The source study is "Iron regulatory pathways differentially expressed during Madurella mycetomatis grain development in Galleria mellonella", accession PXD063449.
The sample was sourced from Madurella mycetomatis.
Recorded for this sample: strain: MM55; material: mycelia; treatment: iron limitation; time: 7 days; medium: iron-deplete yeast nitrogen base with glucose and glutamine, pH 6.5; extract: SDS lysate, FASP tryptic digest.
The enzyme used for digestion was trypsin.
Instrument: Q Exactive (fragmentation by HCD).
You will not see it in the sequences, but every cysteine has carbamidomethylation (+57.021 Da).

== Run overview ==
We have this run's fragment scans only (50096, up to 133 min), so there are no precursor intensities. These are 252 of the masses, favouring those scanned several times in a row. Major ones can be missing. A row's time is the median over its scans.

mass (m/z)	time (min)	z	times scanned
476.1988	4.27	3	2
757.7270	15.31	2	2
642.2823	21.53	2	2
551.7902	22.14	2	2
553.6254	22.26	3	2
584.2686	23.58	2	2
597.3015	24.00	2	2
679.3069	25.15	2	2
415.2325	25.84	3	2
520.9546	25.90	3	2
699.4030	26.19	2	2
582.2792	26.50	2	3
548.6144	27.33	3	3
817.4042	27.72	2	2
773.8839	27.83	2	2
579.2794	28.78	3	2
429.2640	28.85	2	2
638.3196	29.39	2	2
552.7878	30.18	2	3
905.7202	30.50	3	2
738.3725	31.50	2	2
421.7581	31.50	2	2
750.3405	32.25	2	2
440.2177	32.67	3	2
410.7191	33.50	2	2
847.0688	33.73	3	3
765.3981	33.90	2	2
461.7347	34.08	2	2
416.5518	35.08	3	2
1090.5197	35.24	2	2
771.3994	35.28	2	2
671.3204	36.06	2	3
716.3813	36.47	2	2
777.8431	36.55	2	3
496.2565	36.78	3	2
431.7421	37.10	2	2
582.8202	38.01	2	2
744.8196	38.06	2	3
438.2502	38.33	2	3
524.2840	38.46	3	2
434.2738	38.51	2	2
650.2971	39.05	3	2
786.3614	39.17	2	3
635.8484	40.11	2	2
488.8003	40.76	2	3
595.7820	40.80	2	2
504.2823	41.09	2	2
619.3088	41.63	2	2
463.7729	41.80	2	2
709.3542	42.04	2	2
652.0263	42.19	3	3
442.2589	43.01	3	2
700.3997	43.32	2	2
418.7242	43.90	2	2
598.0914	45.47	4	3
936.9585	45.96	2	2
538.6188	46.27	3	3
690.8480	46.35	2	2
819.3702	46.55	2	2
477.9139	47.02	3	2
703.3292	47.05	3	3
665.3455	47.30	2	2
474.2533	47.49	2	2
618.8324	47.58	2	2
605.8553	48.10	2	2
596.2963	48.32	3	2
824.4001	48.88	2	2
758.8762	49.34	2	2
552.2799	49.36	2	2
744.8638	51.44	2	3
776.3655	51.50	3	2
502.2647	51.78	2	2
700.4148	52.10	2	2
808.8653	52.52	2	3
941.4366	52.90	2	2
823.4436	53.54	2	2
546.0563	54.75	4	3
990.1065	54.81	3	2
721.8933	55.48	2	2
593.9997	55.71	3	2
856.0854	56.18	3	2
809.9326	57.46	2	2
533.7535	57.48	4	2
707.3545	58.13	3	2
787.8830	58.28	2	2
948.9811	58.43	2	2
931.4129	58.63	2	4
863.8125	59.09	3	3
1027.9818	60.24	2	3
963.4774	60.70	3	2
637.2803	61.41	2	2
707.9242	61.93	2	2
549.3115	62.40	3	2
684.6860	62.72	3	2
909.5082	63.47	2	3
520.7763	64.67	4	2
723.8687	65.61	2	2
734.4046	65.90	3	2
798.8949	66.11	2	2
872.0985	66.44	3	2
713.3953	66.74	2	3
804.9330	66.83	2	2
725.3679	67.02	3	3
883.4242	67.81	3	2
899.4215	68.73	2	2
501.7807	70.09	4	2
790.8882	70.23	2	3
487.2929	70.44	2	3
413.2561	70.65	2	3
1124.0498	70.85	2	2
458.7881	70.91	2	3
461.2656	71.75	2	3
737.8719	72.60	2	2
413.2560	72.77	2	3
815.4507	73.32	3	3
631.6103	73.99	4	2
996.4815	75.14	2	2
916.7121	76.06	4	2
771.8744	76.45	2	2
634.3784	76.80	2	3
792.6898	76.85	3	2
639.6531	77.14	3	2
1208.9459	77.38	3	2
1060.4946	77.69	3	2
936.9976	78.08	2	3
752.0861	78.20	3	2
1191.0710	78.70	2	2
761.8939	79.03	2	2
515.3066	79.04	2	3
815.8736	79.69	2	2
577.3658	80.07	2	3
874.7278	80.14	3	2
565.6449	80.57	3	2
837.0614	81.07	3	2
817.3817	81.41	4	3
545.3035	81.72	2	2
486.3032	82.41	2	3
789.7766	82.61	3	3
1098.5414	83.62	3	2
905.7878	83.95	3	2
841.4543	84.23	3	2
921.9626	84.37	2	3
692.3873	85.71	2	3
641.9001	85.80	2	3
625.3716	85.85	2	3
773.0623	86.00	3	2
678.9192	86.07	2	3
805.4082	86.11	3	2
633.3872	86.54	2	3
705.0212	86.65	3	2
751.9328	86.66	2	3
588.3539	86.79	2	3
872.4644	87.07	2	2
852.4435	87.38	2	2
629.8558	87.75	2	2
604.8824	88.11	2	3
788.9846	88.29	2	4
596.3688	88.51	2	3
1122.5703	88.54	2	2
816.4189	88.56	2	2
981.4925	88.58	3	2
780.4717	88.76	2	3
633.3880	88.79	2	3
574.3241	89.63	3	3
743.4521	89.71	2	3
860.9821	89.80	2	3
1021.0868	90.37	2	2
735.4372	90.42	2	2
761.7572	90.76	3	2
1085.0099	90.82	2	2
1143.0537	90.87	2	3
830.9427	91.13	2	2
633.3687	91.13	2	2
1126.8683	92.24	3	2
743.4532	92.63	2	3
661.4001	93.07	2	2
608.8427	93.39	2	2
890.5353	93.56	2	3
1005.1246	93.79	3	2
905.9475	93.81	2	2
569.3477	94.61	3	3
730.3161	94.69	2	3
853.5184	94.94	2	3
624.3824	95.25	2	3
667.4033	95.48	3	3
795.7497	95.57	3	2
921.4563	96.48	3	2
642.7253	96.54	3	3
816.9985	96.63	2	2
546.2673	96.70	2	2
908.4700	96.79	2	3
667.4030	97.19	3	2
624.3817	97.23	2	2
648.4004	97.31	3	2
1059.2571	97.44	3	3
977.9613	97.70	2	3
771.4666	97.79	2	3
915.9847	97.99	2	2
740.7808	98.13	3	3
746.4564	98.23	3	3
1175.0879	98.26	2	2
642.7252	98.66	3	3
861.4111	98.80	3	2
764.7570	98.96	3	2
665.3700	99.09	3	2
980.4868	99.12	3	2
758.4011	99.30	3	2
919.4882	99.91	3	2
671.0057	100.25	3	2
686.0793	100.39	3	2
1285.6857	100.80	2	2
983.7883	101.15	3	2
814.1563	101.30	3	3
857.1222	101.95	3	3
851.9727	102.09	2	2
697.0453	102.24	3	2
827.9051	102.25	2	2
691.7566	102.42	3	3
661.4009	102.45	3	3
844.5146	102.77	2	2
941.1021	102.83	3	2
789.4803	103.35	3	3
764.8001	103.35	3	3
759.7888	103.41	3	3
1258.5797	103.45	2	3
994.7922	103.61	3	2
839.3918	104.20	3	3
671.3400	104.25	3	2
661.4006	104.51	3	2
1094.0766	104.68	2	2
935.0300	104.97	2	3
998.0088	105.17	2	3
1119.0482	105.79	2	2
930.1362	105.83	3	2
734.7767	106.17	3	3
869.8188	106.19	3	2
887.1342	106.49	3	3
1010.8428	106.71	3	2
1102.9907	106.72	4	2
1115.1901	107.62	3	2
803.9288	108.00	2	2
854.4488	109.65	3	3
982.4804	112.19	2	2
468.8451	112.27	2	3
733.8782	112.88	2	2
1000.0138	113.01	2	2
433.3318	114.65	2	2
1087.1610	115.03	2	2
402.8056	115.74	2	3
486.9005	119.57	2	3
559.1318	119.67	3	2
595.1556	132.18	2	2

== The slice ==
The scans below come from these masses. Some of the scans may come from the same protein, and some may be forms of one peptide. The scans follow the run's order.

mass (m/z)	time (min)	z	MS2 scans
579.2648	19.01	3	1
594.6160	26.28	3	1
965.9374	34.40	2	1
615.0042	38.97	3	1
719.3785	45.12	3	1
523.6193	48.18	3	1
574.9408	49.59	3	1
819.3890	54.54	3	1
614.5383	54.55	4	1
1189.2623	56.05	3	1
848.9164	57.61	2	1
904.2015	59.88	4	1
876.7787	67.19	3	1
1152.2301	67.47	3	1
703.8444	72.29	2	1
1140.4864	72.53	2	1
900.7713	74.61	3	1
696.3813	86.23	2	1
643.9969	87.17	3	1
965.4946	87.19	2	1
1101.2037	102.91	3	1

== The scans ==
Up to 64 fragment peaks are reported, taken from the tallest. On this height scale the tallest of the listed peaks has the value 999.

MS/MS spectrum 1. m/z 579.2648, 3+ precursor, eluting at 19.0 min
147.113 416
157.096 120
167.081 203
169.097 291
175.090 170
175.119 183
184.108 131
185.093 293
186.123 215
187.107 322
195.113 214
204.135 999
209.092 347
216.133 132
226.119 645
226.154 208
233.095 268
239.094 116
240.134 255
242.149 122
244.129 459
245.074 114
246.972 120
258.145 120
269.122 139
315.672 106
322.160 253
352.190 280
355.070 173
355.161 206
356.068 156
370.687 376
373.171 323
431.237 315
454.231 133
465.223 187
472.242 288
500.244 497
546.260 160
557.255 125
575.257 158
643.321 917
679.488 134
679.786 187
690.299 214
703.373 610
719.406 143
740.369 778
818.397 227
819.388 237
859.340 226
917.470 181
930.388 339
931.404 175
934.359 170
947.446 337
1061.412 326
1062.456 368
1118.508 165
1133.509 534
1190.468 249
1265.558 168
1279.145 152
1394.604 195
Fragment matches:
147.113  y1
186.123  y2-H2O
187.107  a2
204.135  y2
352.190  y6²⁺
355.161  int DKE-H2O
373.171  int DKE
454.231  b4-H2O
465.223  y8-H2O²⁺
472.242  b4
500.244  int DERV
703.373  y6
818.397  y7
947.446  y8
1062.456  y9
1133.509  y10
Call: VDKEMADEDERVDGK (0.99)
Protein: Glucosidase 2 subunit beta (MMYC01_201888, A0A175WAP3)

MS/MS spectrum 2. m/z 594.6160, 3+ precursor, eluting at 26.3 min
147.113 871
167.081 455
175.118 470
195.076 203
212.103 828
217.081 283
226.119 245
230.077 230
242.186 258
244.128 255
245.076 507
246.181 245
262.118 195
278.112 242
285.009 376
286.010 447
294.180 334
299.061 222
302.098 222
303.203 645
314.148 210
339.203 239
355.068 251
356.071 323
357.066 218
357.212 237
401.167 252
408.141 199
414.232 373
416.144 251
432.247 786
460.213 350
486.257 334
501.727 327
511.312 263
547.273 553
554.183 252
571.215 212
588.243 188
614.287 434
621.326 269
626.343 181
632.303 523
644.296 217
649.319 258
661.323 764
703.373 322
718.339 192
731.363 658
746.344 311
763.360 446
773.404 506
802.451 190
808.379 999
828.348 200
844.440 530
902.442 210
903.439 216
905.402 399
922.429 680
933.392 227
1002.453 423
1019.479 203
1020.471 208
Fragment matches:
147.113  y1
212.103  int NP
217.081  int DE-CO
230.077  int ND
242.186  b2
244.128  int KD
245.076  int DE
246.181  y2
262.118  int NF
278.112  int YN
302.098  int DEG
303.203  y3
339.203  b3-H2O
357.212  b3
401.167  int DEGV
408.141  int DEY
414.232  y4-H2O
416.144  int NDEG
432.247  y4
486.257  b4
501.727  y9-NH3²⁺
547.273  y5
588.243  int PNFND
621.326  a5
649.319  b5
763.360  b6
808.379  y7
905.402  y8-NH3
922.429  y8
1002.453  y9-NH3
1019.479  y9
Call: LKDEYNPNFNDEGVK (0.99)
Protein: Glucosidase 2 subunit beta (MMYC01_201888, A0A175WAP3)

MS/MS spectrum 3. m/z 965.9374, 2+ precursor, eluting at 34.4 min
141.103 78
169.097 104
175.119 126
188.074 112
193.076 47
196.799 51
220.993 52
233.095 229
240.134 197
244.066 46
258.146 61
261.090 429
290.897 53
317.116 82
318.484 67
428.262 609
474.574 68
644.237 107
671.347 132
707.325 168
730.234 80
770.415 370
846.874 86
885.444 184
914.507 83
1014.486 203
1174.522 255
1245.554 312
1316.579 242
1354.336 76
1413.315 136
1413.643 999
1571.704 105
Fragment matches:
141.103  int PA-CO
169.097  int PA
175.119  y1
233.095  a2
240.134  int PAA
258.146  int VGT
261.090  b2
428.262  y4
644.237  int PAACED
671.347  y6
707.325  y13²⁺
770.415  y7
885.444  y8
1014.486  y9
1174.522  y10
1245.554  y11
1316.579  y12
1413.643  y13
1571.704  y15
Call: MEVGTPAACEDVNEPGVR (0.99)
Protein: Glucosidase 2 subunit beta (MMYC01_201888, A0A175WAP3)

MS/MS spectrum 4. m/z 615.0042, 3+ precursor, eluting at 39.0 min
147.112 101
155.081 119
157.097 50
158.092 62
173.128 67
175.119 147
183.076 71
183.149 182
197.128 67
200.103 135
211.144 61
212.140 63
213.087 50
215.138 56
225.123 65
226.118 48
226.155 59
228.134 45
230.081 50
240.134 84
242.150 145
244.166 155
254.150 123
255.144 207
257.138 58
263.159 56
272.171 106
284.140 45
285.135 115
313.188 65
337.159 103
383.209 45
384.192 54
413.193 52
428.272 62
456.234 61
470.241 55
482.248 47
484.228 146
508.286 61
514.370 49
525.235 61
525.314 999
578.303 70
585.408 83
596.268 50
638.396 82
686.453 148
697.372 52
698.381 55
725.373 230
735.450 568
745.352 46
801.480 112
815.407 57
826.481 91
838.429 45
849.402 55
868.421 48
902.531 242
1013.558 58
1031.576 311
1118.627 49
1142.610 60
Fragment matches:
155.081  int PG
157.097  int GV
158.092  y1-NH3
175.119  y1
183.149  int PL-CO
197.128  int VP
200.103  int QA
211.144  int PL
225.123  b2-NH3
226.118  int QP
242.150  b2
254.150  int PGV
255.144  y2-NH3
257.138  int HF-CO
263.159  y5²⁺
272.171  y2
285.135  int HF
313.188  b3
337.159  int AQH
413.193  int QHF
484.228  int AQHF
508.286  y5-NH3
525.314  y5
578.303  b5
638.396  y6
725.373  b6
735.450  y7
1118.627  y11
Call: LQAQHFPGTQPLPGVPR (0.99)
Protein: Pseudouridine-5'-phosphatase (MMYC01_208061, A0A175VUF9)

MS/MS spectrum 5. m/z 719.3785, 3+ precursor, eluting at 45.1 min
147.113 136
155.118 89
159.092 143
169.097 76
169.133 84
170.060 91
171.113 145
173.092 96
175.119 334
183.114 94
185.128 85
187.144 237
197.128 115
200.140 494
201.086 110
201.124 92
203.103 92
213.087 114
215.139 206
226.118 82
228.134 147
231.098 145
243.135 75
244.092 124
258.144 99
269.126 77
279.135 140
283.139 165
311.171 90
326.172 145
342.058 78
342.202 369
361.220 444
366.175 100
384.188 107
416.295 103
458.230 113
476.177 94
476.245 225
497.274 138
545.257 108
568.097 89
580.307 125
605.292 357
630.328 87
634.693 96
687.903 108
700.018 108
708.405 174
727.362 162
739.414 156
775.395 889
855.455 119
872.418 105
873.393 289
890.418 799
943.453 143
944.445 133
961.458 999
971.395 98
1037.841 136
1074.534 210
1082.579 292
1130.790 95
Fragment matches:
171.113  int GI
175.119  y1
185.128  int IA
187.144  int TL-CO
197.128  int TL-H2O
200.140  a2
203.103  int TE-CO
213.087  int TE-H2O
215.139  int TL
228.134  b2
231.098  int TE
243.135  int EI
244.092  int AN(deam)G
283.139  int PGQ
311.171  b6-NH3²⁺
361.220  y3
384.188  int PGQT
458.230  y4-H2O
476.245  y4
497.274  int PGQTL
605.292  y5
739.414  b7
775.395  y7
872.418  y8-H2O
873.393  y8-NH3
890.418  y8
943.453  y9-H2O
944.445  y9-NH3
961.458  y9
1074.534  y10
1082.579  b10
Call: NIKPGQTLTEIAN(deam)GIEDSVR (0.99)
Protein: Methionine aminopeptidase 2 (MMYC01_203157, A0A175W2Q9)

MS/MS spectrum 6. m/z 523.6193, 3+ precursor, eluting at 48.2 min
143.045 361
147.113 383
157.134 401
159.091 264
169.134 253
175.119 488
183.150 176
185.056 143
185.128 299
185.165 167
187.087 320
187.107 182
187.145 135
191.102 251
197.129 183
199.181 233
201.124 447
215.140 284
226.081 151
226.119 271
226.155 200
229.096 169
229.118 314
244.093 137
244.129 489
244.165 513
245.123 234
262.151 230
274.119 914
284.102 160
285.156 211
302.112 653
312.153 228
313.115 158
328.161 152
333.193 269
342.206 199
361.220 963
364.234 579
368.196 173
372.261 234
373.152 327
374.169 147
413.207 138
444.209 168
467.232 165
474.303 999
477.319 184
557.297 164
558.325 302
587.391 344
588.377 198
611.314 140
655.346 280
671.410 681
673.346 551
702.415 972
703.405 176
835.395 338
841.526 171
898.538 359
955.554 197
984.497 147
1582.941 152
Fragment matches:
147.113  y1
159.091  imm(W)
226.155  y2-H2O
244.165  y2
274.119  a2
284.102  b2-H2O
285.156  int NGI
302.112  b2
372.261  y3
373.152  b3
558.325  y5
671.410  y6
841.526  y8
955.554  y9
Call: DWAIQNGILADKPK (0.99)
Protein: Glucosidase 2 subunit beta (MMYC01_201888, A0A175WAP3)

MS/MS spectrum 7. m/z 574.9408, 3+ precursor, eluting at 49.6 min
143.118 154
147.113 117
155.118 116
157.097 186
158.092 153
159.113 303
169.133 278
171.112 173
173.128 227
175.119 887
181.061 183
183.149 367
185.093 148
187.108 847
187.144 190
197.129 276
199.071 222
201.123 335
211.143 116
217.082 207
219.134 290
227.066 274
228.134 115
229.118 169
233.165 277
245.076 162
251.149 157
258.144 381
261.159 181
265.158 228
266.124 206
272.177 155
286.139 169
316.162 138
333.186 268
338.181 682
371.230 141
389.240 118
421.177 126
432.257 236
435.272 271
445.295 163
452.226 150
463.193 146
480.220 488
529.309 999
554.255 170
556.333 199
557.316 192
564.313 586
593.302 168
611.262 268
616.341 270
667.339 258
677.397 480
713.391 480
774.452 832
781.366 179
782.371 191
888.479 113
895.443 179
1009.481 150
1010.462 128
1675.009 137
Fragment matches:
158.092  y1-NH3
175.119  y1
251.149  b2
338.181  y2
452.226  a4
463.193  b4-NH3
480.220  b4
554.255  y4
593.302  b5
667.339  y5
Call: HLDNLNSDFLTDYR (0.99)
Protein: Methionine aminopeptidase 2 (MMYC01_203157, A0A175W2Q9)
Probably co-isolated: DVGAHMLGLDPSPVTGR, charge 3, m/z 574.63; its peaks: y3 333.186, y4 432.257, y5 529.309, b6 611.262, y6 616.341, y7 713.391, b8 781.366, b10 1009.481

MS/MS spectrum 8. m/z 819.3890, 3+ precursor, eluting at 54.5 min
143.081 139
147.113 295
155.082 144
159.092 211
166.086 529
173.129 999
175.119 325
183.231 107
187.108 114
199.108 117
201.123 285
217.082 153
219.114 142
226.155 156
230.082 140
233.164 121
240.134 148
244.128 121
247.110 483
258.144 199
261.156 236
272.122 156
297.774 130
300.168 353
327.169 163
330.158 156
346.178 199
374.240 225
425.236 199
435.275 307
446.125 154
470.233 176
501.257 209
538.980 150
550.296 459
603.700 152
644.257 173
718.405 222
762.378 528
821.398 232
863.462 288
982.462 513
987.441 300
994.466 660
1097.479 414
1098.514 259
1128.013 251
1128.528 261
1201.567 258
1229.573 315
Fragment matches:
173.129  a2
175.119  y1
201.123  b2
435.275  y3
550.296  y4
762.378  y6
982.462  y8
987.441  b8
1097.479  y9
1201.567  a10
1229.573  b10
Call: SLEEQERDLEKDYGPDDIFR via the M+2 peak (0.90)
Protein: Glucosidase 2 subunit beta (MMYC01_201888, A0A175WAP3)

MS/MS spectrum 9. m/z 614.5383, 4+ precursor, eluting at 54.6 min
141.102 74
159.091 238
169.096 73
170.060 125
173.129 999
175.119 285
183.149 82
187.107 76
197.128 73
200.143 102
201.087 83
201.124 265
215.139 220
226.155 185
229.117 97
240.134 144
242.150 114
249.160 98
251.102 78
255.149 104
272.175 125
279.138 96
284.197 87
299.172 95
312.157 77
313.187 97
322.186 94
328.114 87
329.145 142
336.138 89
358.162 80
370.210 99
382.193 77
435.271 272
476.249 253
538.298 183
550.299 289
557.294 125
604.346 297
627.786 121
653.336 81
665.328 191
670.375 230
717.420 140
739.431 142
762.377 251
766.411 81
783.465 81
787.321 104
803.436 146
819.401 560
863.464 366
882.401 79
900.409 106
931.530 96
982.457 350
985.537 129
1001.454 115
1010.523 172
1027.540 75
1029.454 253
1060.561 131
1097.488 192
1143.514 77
Fragment matches:
173.129  a2
175.119  y1
201.124  b2
312.157  b3-H2O
322.186  y2
328.114  int PDD
358.162  int DLE
435.271  y3
550.299  y4
665.328  y5
762.377  y6
819.401  y7
982.457  y8
1097.488  y9
Call: SLEEQ(deam)ERDLEKDYGPDDIFR (0.45); SLEEQERDLEKDYGPDDIFR via the M+1 peak (0.45)
The 1 Da shift has two readings: isotope or deamidation.
Protein: Glucosidase 2 subunit beta (MMYC01_201888, A0A175WAP3)

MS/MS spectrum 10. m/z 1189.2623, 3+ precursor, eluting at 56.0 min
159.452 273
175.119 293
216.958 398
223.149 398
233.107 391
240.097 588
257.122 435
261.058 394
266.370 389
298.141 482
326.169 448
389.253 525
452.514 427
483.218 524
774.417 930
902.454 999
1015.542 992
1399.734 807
Fragment matches:
175.119  y1
298.141  int PEA
326.169  int IDP
389.253  y3
483.218  int PEAGGA
774.417  y6
902.454  y7
1015.542  y8
1399.734  y11
Call: AAIDPEAGGAAASPDLLSSSQQQQQQLQQQELTR via the M+1 peak (0.60)
Protein: Syntaxin pep12 (MMYC01_202389, A0A175W872), if the peptide is right

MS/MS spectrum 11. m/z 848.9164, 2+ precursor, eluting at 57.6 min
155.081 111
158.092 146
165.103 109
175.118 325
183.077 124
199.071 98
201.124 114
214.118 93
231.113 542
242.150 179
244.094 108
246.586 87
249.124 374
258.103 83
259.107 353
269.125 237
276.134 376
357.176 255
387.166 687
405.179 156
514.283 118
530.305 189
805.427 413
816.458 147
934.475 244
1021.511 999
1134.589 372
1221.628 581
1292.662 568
Fragment matches:
158.092  y1-NH3
175.118  y1
201.124  int SL
242.150  int LQ
249.124  a2
259.107  b2-H2O
276.134  int FQ
387.166  b3-H2O
405.179  b3
530.305  y4
805.427  y6
934.475  y7
1021.511  y8
1134.589  y9
1221.628  y10
1292.662  y11
Call: EFQASLSEFQNLQR (0.99)
Protein: Syntaxin pep12 (MMYC01_202389, A0A175W872)

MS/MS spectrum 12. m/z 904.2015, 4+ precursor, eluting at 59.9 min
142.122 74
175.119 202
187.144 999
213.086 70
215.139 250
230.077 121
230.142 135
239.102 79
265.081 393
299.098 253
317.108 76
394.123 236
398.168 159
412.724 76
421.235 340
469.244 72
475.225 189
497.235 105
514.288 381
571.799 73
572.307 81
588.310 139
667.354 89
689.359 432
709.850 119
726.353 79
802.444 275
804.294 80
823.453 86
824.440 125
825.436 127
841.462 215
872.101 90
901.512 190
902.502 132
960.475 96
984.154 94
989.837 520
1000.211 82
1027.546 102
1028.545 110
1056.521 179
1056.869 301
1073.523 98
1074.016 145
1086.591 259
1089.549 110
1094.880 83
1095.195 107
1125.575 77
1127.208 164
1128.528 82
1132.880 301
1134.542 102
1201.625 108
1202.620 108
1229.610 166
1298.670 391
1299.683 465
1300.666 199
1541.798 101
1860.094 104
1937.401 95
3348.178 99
Fragment matches:
175.119  y1
187.144  a2
215.139  b2
230.077  int ND
230.142  y4²⁺
299.098  int NDS-H2O
317.108  int NDS
412.724  y8-NH3²⁺
421.235  y8²⁺
514.288  y10²⁺
571.799  y11²⁺
588.310  y5
709.850  y13²⁺
823.453  y8-H2O
824.440  y8-NH3
825.436  y8-NH3+i
841.462  y8
960.475  y17²⁺
989.837  y27³⁺
1027.546  y10
1028.545  y10+i
1056.521  y29³⁺
1073.523  y19²⁺
1074.016  y19²⁺+i
1094.880  y30³⁺
1125.575  y11-NH3
1132.880  y31³⁺
1298.670  y23-NH3²⁺
Call: TINDSLPAGERPITPEECLVFEDSVPGVEAGRR via the M+3 peak (0.85); TIN(deam)DSLPAGERPITPEECLVFEDSVPGVEAGRR via the M+2 peak (0.05)
The 1 Da shift has two readings: isotope or deamidation.
Protein: Pseudouridine-5'-phosphatase (MMYC01_208061, A0A175VUF9)

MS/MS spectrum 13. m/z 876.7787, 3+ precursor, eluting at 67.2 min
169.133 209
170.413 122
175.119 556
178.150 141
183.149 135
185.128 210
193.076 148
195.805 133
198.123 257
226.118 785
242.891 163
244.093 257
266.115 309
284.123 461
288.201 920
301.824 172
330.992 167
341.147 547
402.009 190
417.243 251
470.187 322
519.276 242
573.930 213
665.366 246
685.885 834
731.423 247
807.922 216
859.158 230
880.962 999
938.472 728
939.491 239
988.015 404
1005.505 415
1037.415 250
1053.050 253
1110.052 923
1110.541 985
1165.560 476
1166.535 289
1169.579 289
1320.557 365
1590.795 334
Fragment matches:
175.119  y1
185.128  b2
198.123  int PQ-CO
226.118  int PQ
244.093  int QD
288.201  y2
341.147  int PQD
417.243  y3
470.187  int PQDE
685.885  y11²⁺
880.962  y14²⁺
938.472  y15²⁺
988.015  y16²⁺
1110.052  y18²⁺
1165.560  y19-NH3²⁺
Call: LAPQDEVDFQDALIIEREEEIR (0.90)
Protein: Syntaxin pep12 (MMYC01_202389, A0A175W872)

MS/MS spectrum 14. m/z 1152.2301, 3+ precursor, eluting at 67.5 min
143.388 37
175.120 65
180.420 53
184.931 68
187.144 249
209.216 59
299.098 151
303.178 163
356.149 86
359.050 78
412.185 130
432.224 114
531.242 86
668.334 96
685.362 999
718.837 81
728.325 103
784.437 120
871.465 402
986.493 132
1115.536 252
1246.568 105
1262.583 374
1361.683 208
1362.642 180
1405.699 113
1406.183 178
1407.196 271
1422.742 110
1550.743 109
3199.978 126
Fragment matches:
175.120  y1
187.144  a2
303.178  y3
356.149  int PEE
432.224  y4
531.242  b5
668.334  y7-NH3
685.362  y7
784.437  y8
871.465  y9
986.493  y10
1115.536  y11
1262.583  y12
1361.683  y13
1406.183  y26²⁺
Call: TINDSLPAGERPITPEECLVFEDSVPGVEAGR (0.90)
Protein: Pseudouridine-5'-phosphatase (MMYC01_208061, A0A175VUF9)

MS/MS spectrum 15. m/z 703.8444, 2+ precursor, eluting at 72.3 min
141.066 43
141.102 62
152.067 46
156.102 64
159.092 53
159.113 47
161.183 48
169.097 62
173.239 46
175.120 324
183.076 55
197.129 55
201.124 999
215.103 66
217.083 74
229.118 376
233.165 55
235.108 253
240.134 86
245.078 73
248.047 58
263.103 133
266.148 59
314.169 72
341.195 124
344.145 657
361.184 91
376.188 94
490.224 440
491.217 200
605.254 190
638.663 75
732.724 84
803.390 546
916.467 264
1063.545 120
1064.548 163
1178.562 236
Fragment matches:
175.120  y1
201.124  a2
215.103  int VD
217.083  int DE-CO
229.118  b2
235.108  int DF-CO
245.078  int DE
263.103  int DF
314.169  int VVD
344.145  b3
361.184  y3
376.188  int IDF
490.224  y4
491.217  b4
605.254  y5
803.390  y7
916.467  y8
1063.545  y9
1178.562  y10
Call: DIDFLVVDEADR (0.99)
Protein: ATP-dependent RNA helicase (MMYC01_207617, A0A175W022)

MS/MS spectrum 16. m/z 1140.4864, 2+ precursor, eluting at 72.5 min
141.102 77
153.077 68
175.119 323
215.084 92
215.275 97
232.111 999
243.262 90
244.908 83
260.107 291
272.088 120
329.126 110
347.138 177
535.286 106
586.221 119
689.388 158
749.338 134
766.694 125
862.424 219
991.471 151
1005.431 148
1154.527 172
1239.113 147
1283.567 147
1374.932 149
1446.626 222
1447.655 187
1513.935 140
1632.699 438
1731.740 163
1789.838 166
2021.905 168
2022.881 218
Fragment matches:
175.119  y1
232.111  a2
260.107  b2
329.126  b3-H2O
347.138  b3
749.338  y5
862.424  y6
991.471  y7
1154.527  y8
1283.567  y9
1446.626  y10
1632.699  y12
Call: CVSSDVGEYEYELCWIDR (0.99)
Protein: Glucosidase 2 subunit beta (MMYC01_201888, A0A175WAP3)

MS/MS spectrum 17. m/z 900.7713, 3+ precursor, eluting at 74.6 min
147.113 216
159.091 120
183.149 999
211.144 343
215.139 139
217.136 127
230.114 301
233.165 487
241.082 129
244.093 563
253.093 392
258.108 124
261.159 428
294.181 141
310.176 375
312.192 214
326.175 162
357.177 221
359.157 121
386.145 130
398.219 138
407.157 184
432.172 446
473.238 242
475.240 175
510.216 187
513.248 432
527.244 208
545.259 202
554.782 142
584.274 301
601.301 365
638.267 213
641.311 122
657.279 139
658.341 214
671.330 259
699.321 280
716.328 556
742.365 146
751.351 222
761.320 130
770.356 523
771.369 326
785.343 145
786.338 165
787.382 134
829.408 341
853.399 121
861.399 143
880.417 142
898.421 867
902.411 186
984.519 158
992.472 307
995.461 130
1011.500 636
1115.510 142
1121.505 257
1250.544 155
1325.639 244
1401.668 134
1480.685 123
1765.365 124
Fragment matches:
147.113  y1
159.091  imm(W)
183.149  int LP-CO
211.144  int LP
215.139  int IT
230.114  int TQ
233.165  a2
244.093  int DQ
253.093  int HD
258.108  int QE
261.159  b2
294.181  int PIT-H2O
310.176  y2
312.192  int PIT
357.177  int IDQ
359.157  int TQE
398.219  b3
407.157  int DQY
473.238  y3
513.248  b4
554.782  b9²⁺
584.274  y4-NH3
601.301  y4
671.330  a5
699.321  b5
716.328  y5
742.365  a6
770.356  b6
829.408  y6
880.417  b7-H2O
898.421  b7
992.472  y7
1011.500  b8
1121.505  y8
1250.544  y9
Call: LFHDWAQLPITQEEYIDQYYK (0.99)
Protein: Pseudouridine-5'-phosphatase (MMYC01_208061, A0A175VUF9)

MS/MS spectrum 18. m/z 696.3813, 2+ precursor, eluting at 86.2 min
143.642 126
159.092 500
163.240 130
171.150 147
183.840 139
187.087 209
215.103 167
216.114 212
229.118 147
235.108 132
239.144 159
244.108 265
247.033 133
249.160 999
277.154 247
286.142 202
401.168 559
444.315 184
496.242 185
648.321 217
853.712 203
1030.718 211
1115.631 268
Fragment matches:
159.092  imm(W)
249.160  a2
277.154  b2
286.142  int VDA
401.168  int DVDA
444.315  y4
1115.631  y10
Call: YLGWVDVDALLK (0.30)
Protein: ATP-dependent RNA helicase (MMYC01_207617, A0A175W022), if the peptide is right

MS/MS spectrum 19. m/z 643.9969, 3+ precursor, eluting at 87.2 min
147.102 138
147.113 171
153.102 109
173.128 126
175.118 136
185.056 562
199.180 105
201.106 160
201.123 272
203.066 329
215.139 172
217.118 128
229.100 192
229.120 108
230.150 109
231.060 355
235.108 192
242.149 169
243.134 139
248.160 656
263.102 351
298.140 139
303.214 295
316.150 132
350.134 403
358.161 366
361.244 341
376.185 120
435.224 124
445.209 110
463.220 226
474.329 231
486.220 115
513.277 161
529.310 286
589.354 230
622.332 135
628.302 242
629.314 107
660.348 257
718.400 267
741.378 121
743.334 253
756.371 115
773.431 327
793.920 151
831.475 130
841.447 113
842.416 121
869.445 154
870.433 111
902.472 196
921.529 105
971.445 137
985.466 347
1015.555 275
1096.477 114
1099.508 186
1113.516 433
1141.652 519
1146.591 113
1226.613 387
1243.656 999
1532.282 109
Fragment matches:
147.113  y1
203.066  a2
230.150  y2-H2O
231.060  b2
248.160  y2
316.150  a3
358.161  int LED
361.244  y3
474.329  y4
486.220  b8²⁺
513.277  int LQDR
589.354  y5
718.400  y6
743.334  b6
793.920  y13²⁺
831.475  y7
841.447  y14-H2O²⁺
971.445  b8
1099.508  b9
Call: DDLQDRVEQLEDILTK (0.99)
Protein: Glucosidase 2 subunit beta (MMYC01_201888, A0A175WAP3)
Probably co-isolated: ISDFLIPMLELMPEKR, charge 3, m/z 644.68; its peaks: y1 175.118, b2 201.123, y2 303.214, b4 463.220, y4 529.310, y5 660.348, y6 773.431, y7 902.472, y8 1015.555, y10 1243.656

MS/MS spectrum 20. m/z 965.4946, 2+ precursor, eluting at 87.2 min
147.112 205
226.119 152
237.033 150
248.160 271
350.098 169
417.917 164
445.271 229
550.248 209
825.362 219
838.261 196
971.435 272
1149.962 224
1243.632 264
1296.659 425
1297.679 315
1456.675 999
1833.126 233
The same neutral mass as scan 19, at another charge and at about the same time. The peaks in common include that scan's b8, y1 and y2.
Fragment matches:
147.112  y1
248.160  y2
550.248  b9²⁺
825.362  b7-NH3
971.435  b8
1456.675  b12
Call: DDLQDRVEQLEDILTK (0.90)
Protein: Glucosidase 2 subunit beta (MMYC01_201888, A0A175WAP3)

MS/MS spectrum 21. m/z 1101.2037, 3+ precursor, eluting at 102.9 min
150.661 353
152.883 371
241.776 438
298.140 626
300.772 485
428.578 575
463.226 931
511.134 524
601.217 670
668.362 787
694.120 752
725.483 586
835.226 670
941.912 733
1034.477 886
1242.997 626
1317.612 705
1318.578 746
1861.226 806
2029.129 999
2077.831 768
Fragment matches: none
Call: unassigned

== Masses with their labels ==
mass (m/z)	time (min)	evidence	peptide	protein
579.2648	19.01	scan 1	VDKEMADEDERVDGK	Glucosidase 2 subunit beta (A0A175WAP3)
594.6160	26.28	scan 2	LKDEYNPNFNDEGVK	Glucosidase 2 subunit beta (A0A175WAP3)
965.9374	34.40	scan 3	MEVGTPAACEDVNEPGVR	Glucosidase 2 subunit beta (A0A175WAP3)
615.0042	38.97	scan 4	LQAQHFPGTQPLPGVPR	Pseudouridine-5'-phosphatase (A0A175VUF9)
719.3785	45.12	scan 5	NIKPGQTLTEIAN(deam)GIEDSVR	Methionine aminopeptidase 2 (A0A175W2Q9)
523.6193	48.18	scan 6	DWAIQNGILADKPK	Glucosidase 2 subunit beta (A0A175WAP3)
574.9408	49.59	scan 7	HLDNLNSDFLTDYR	Methionine aminopeptidase 2 (A0A175W2Q9)
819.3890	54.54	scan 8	SLEEQERDLEKDYGPDDIFR via the M+2 peak	Glucosidase 2 subunit beta (A0A175WAP3)
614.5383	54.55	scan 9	SLEEQ(deam)ERDLEKDYGPDDIFR (uncertain)	Glucosidase 2 subunit beta (A0A175WAP3)
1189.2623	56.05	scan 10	AAIDPEAGGAAASPDLLSSSQQQQQQLQQQELTR via the M+1 peak (uncertain)	Syntaxin pep12 (A0A175W872), if the peptide is right
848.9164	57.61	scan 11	EFQASLSEFQNLQR	Syntaxin pep12 (A0A175W872)
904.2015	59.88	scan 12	TINDSLPAGERPITPEECLVFEDSVPGVEAGRR via the M+3 peak	Pseudouridine-5'-phosphatase (A0A175VUF9)
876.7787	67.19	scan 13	LAPQDEVDFQDALIIEREEEIR	Syntaxin pep12 (A0A175W872)
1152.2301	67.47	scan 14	TINDSLPAGERPITPEECLVFEDSVPGVEAGR	Pseudouridine-5'-phosphatase (A0A175VUF9)
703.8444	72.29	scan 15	DIDFLVVDEADR	ATP-dependent RNA helicase (A0A175W022)
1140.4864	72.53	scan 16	CVSSDVGEYEYELCWIDR	Glucosidase 2 subunit beta (A0A175WAP3)
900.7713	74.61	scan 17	LFHDWAQLPITQEEYIDQYYK	Pseudouridine-5'-phosphatase (A0A175VUF9)
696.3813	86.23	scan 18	YLGWVDVDALLK (only a guess)	ATP-dependent RNA helicase (A0A175W022), if the peptide is right
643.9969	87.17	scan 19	DDLQDRVEQLEDILTK	Glucosidase 2 subunit beta (A0A175WAP3)
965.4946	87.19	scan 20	DDLQDRVEQLEDILTK	Glucosidase 2 subunit beta (A0A175WAP3)
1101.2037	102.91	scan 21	no label	-

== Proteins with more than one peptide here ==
- Scans 1, 2, 3, 6, 8, 9, 16, 19 and 20: 7 peptides of Glucosidase 2 subunit beta (MMYC01_201888, A0A175WAP3). These scans cover residues 262-292, 371-384, 412-431, 437-454, 474-488 and 539-556 of its 561 residues.
- Scans 4, 12, 14 and 17: 4 peptides of Pseudouridine-5'-phosphatase (MMYC01_208061, A0A175VUF9). These scans cover residues 57-94 and 190-222 of its 323 residues.
- Scans 5 and 7: 2 peptides of Methionine aminopeptidase 2 (MMYC01_203157, A0A175W2Q9). These scans cover residues 116-129 and 145-164 of its 443 residues.
- Scans 11 and 13: 2 peptides of Syntaxin pep12 (MMYC01_202389, A0A175W872). These scans cover residues 108-121 and 170-191 of its 274 residues. Scan 10 may belong here too.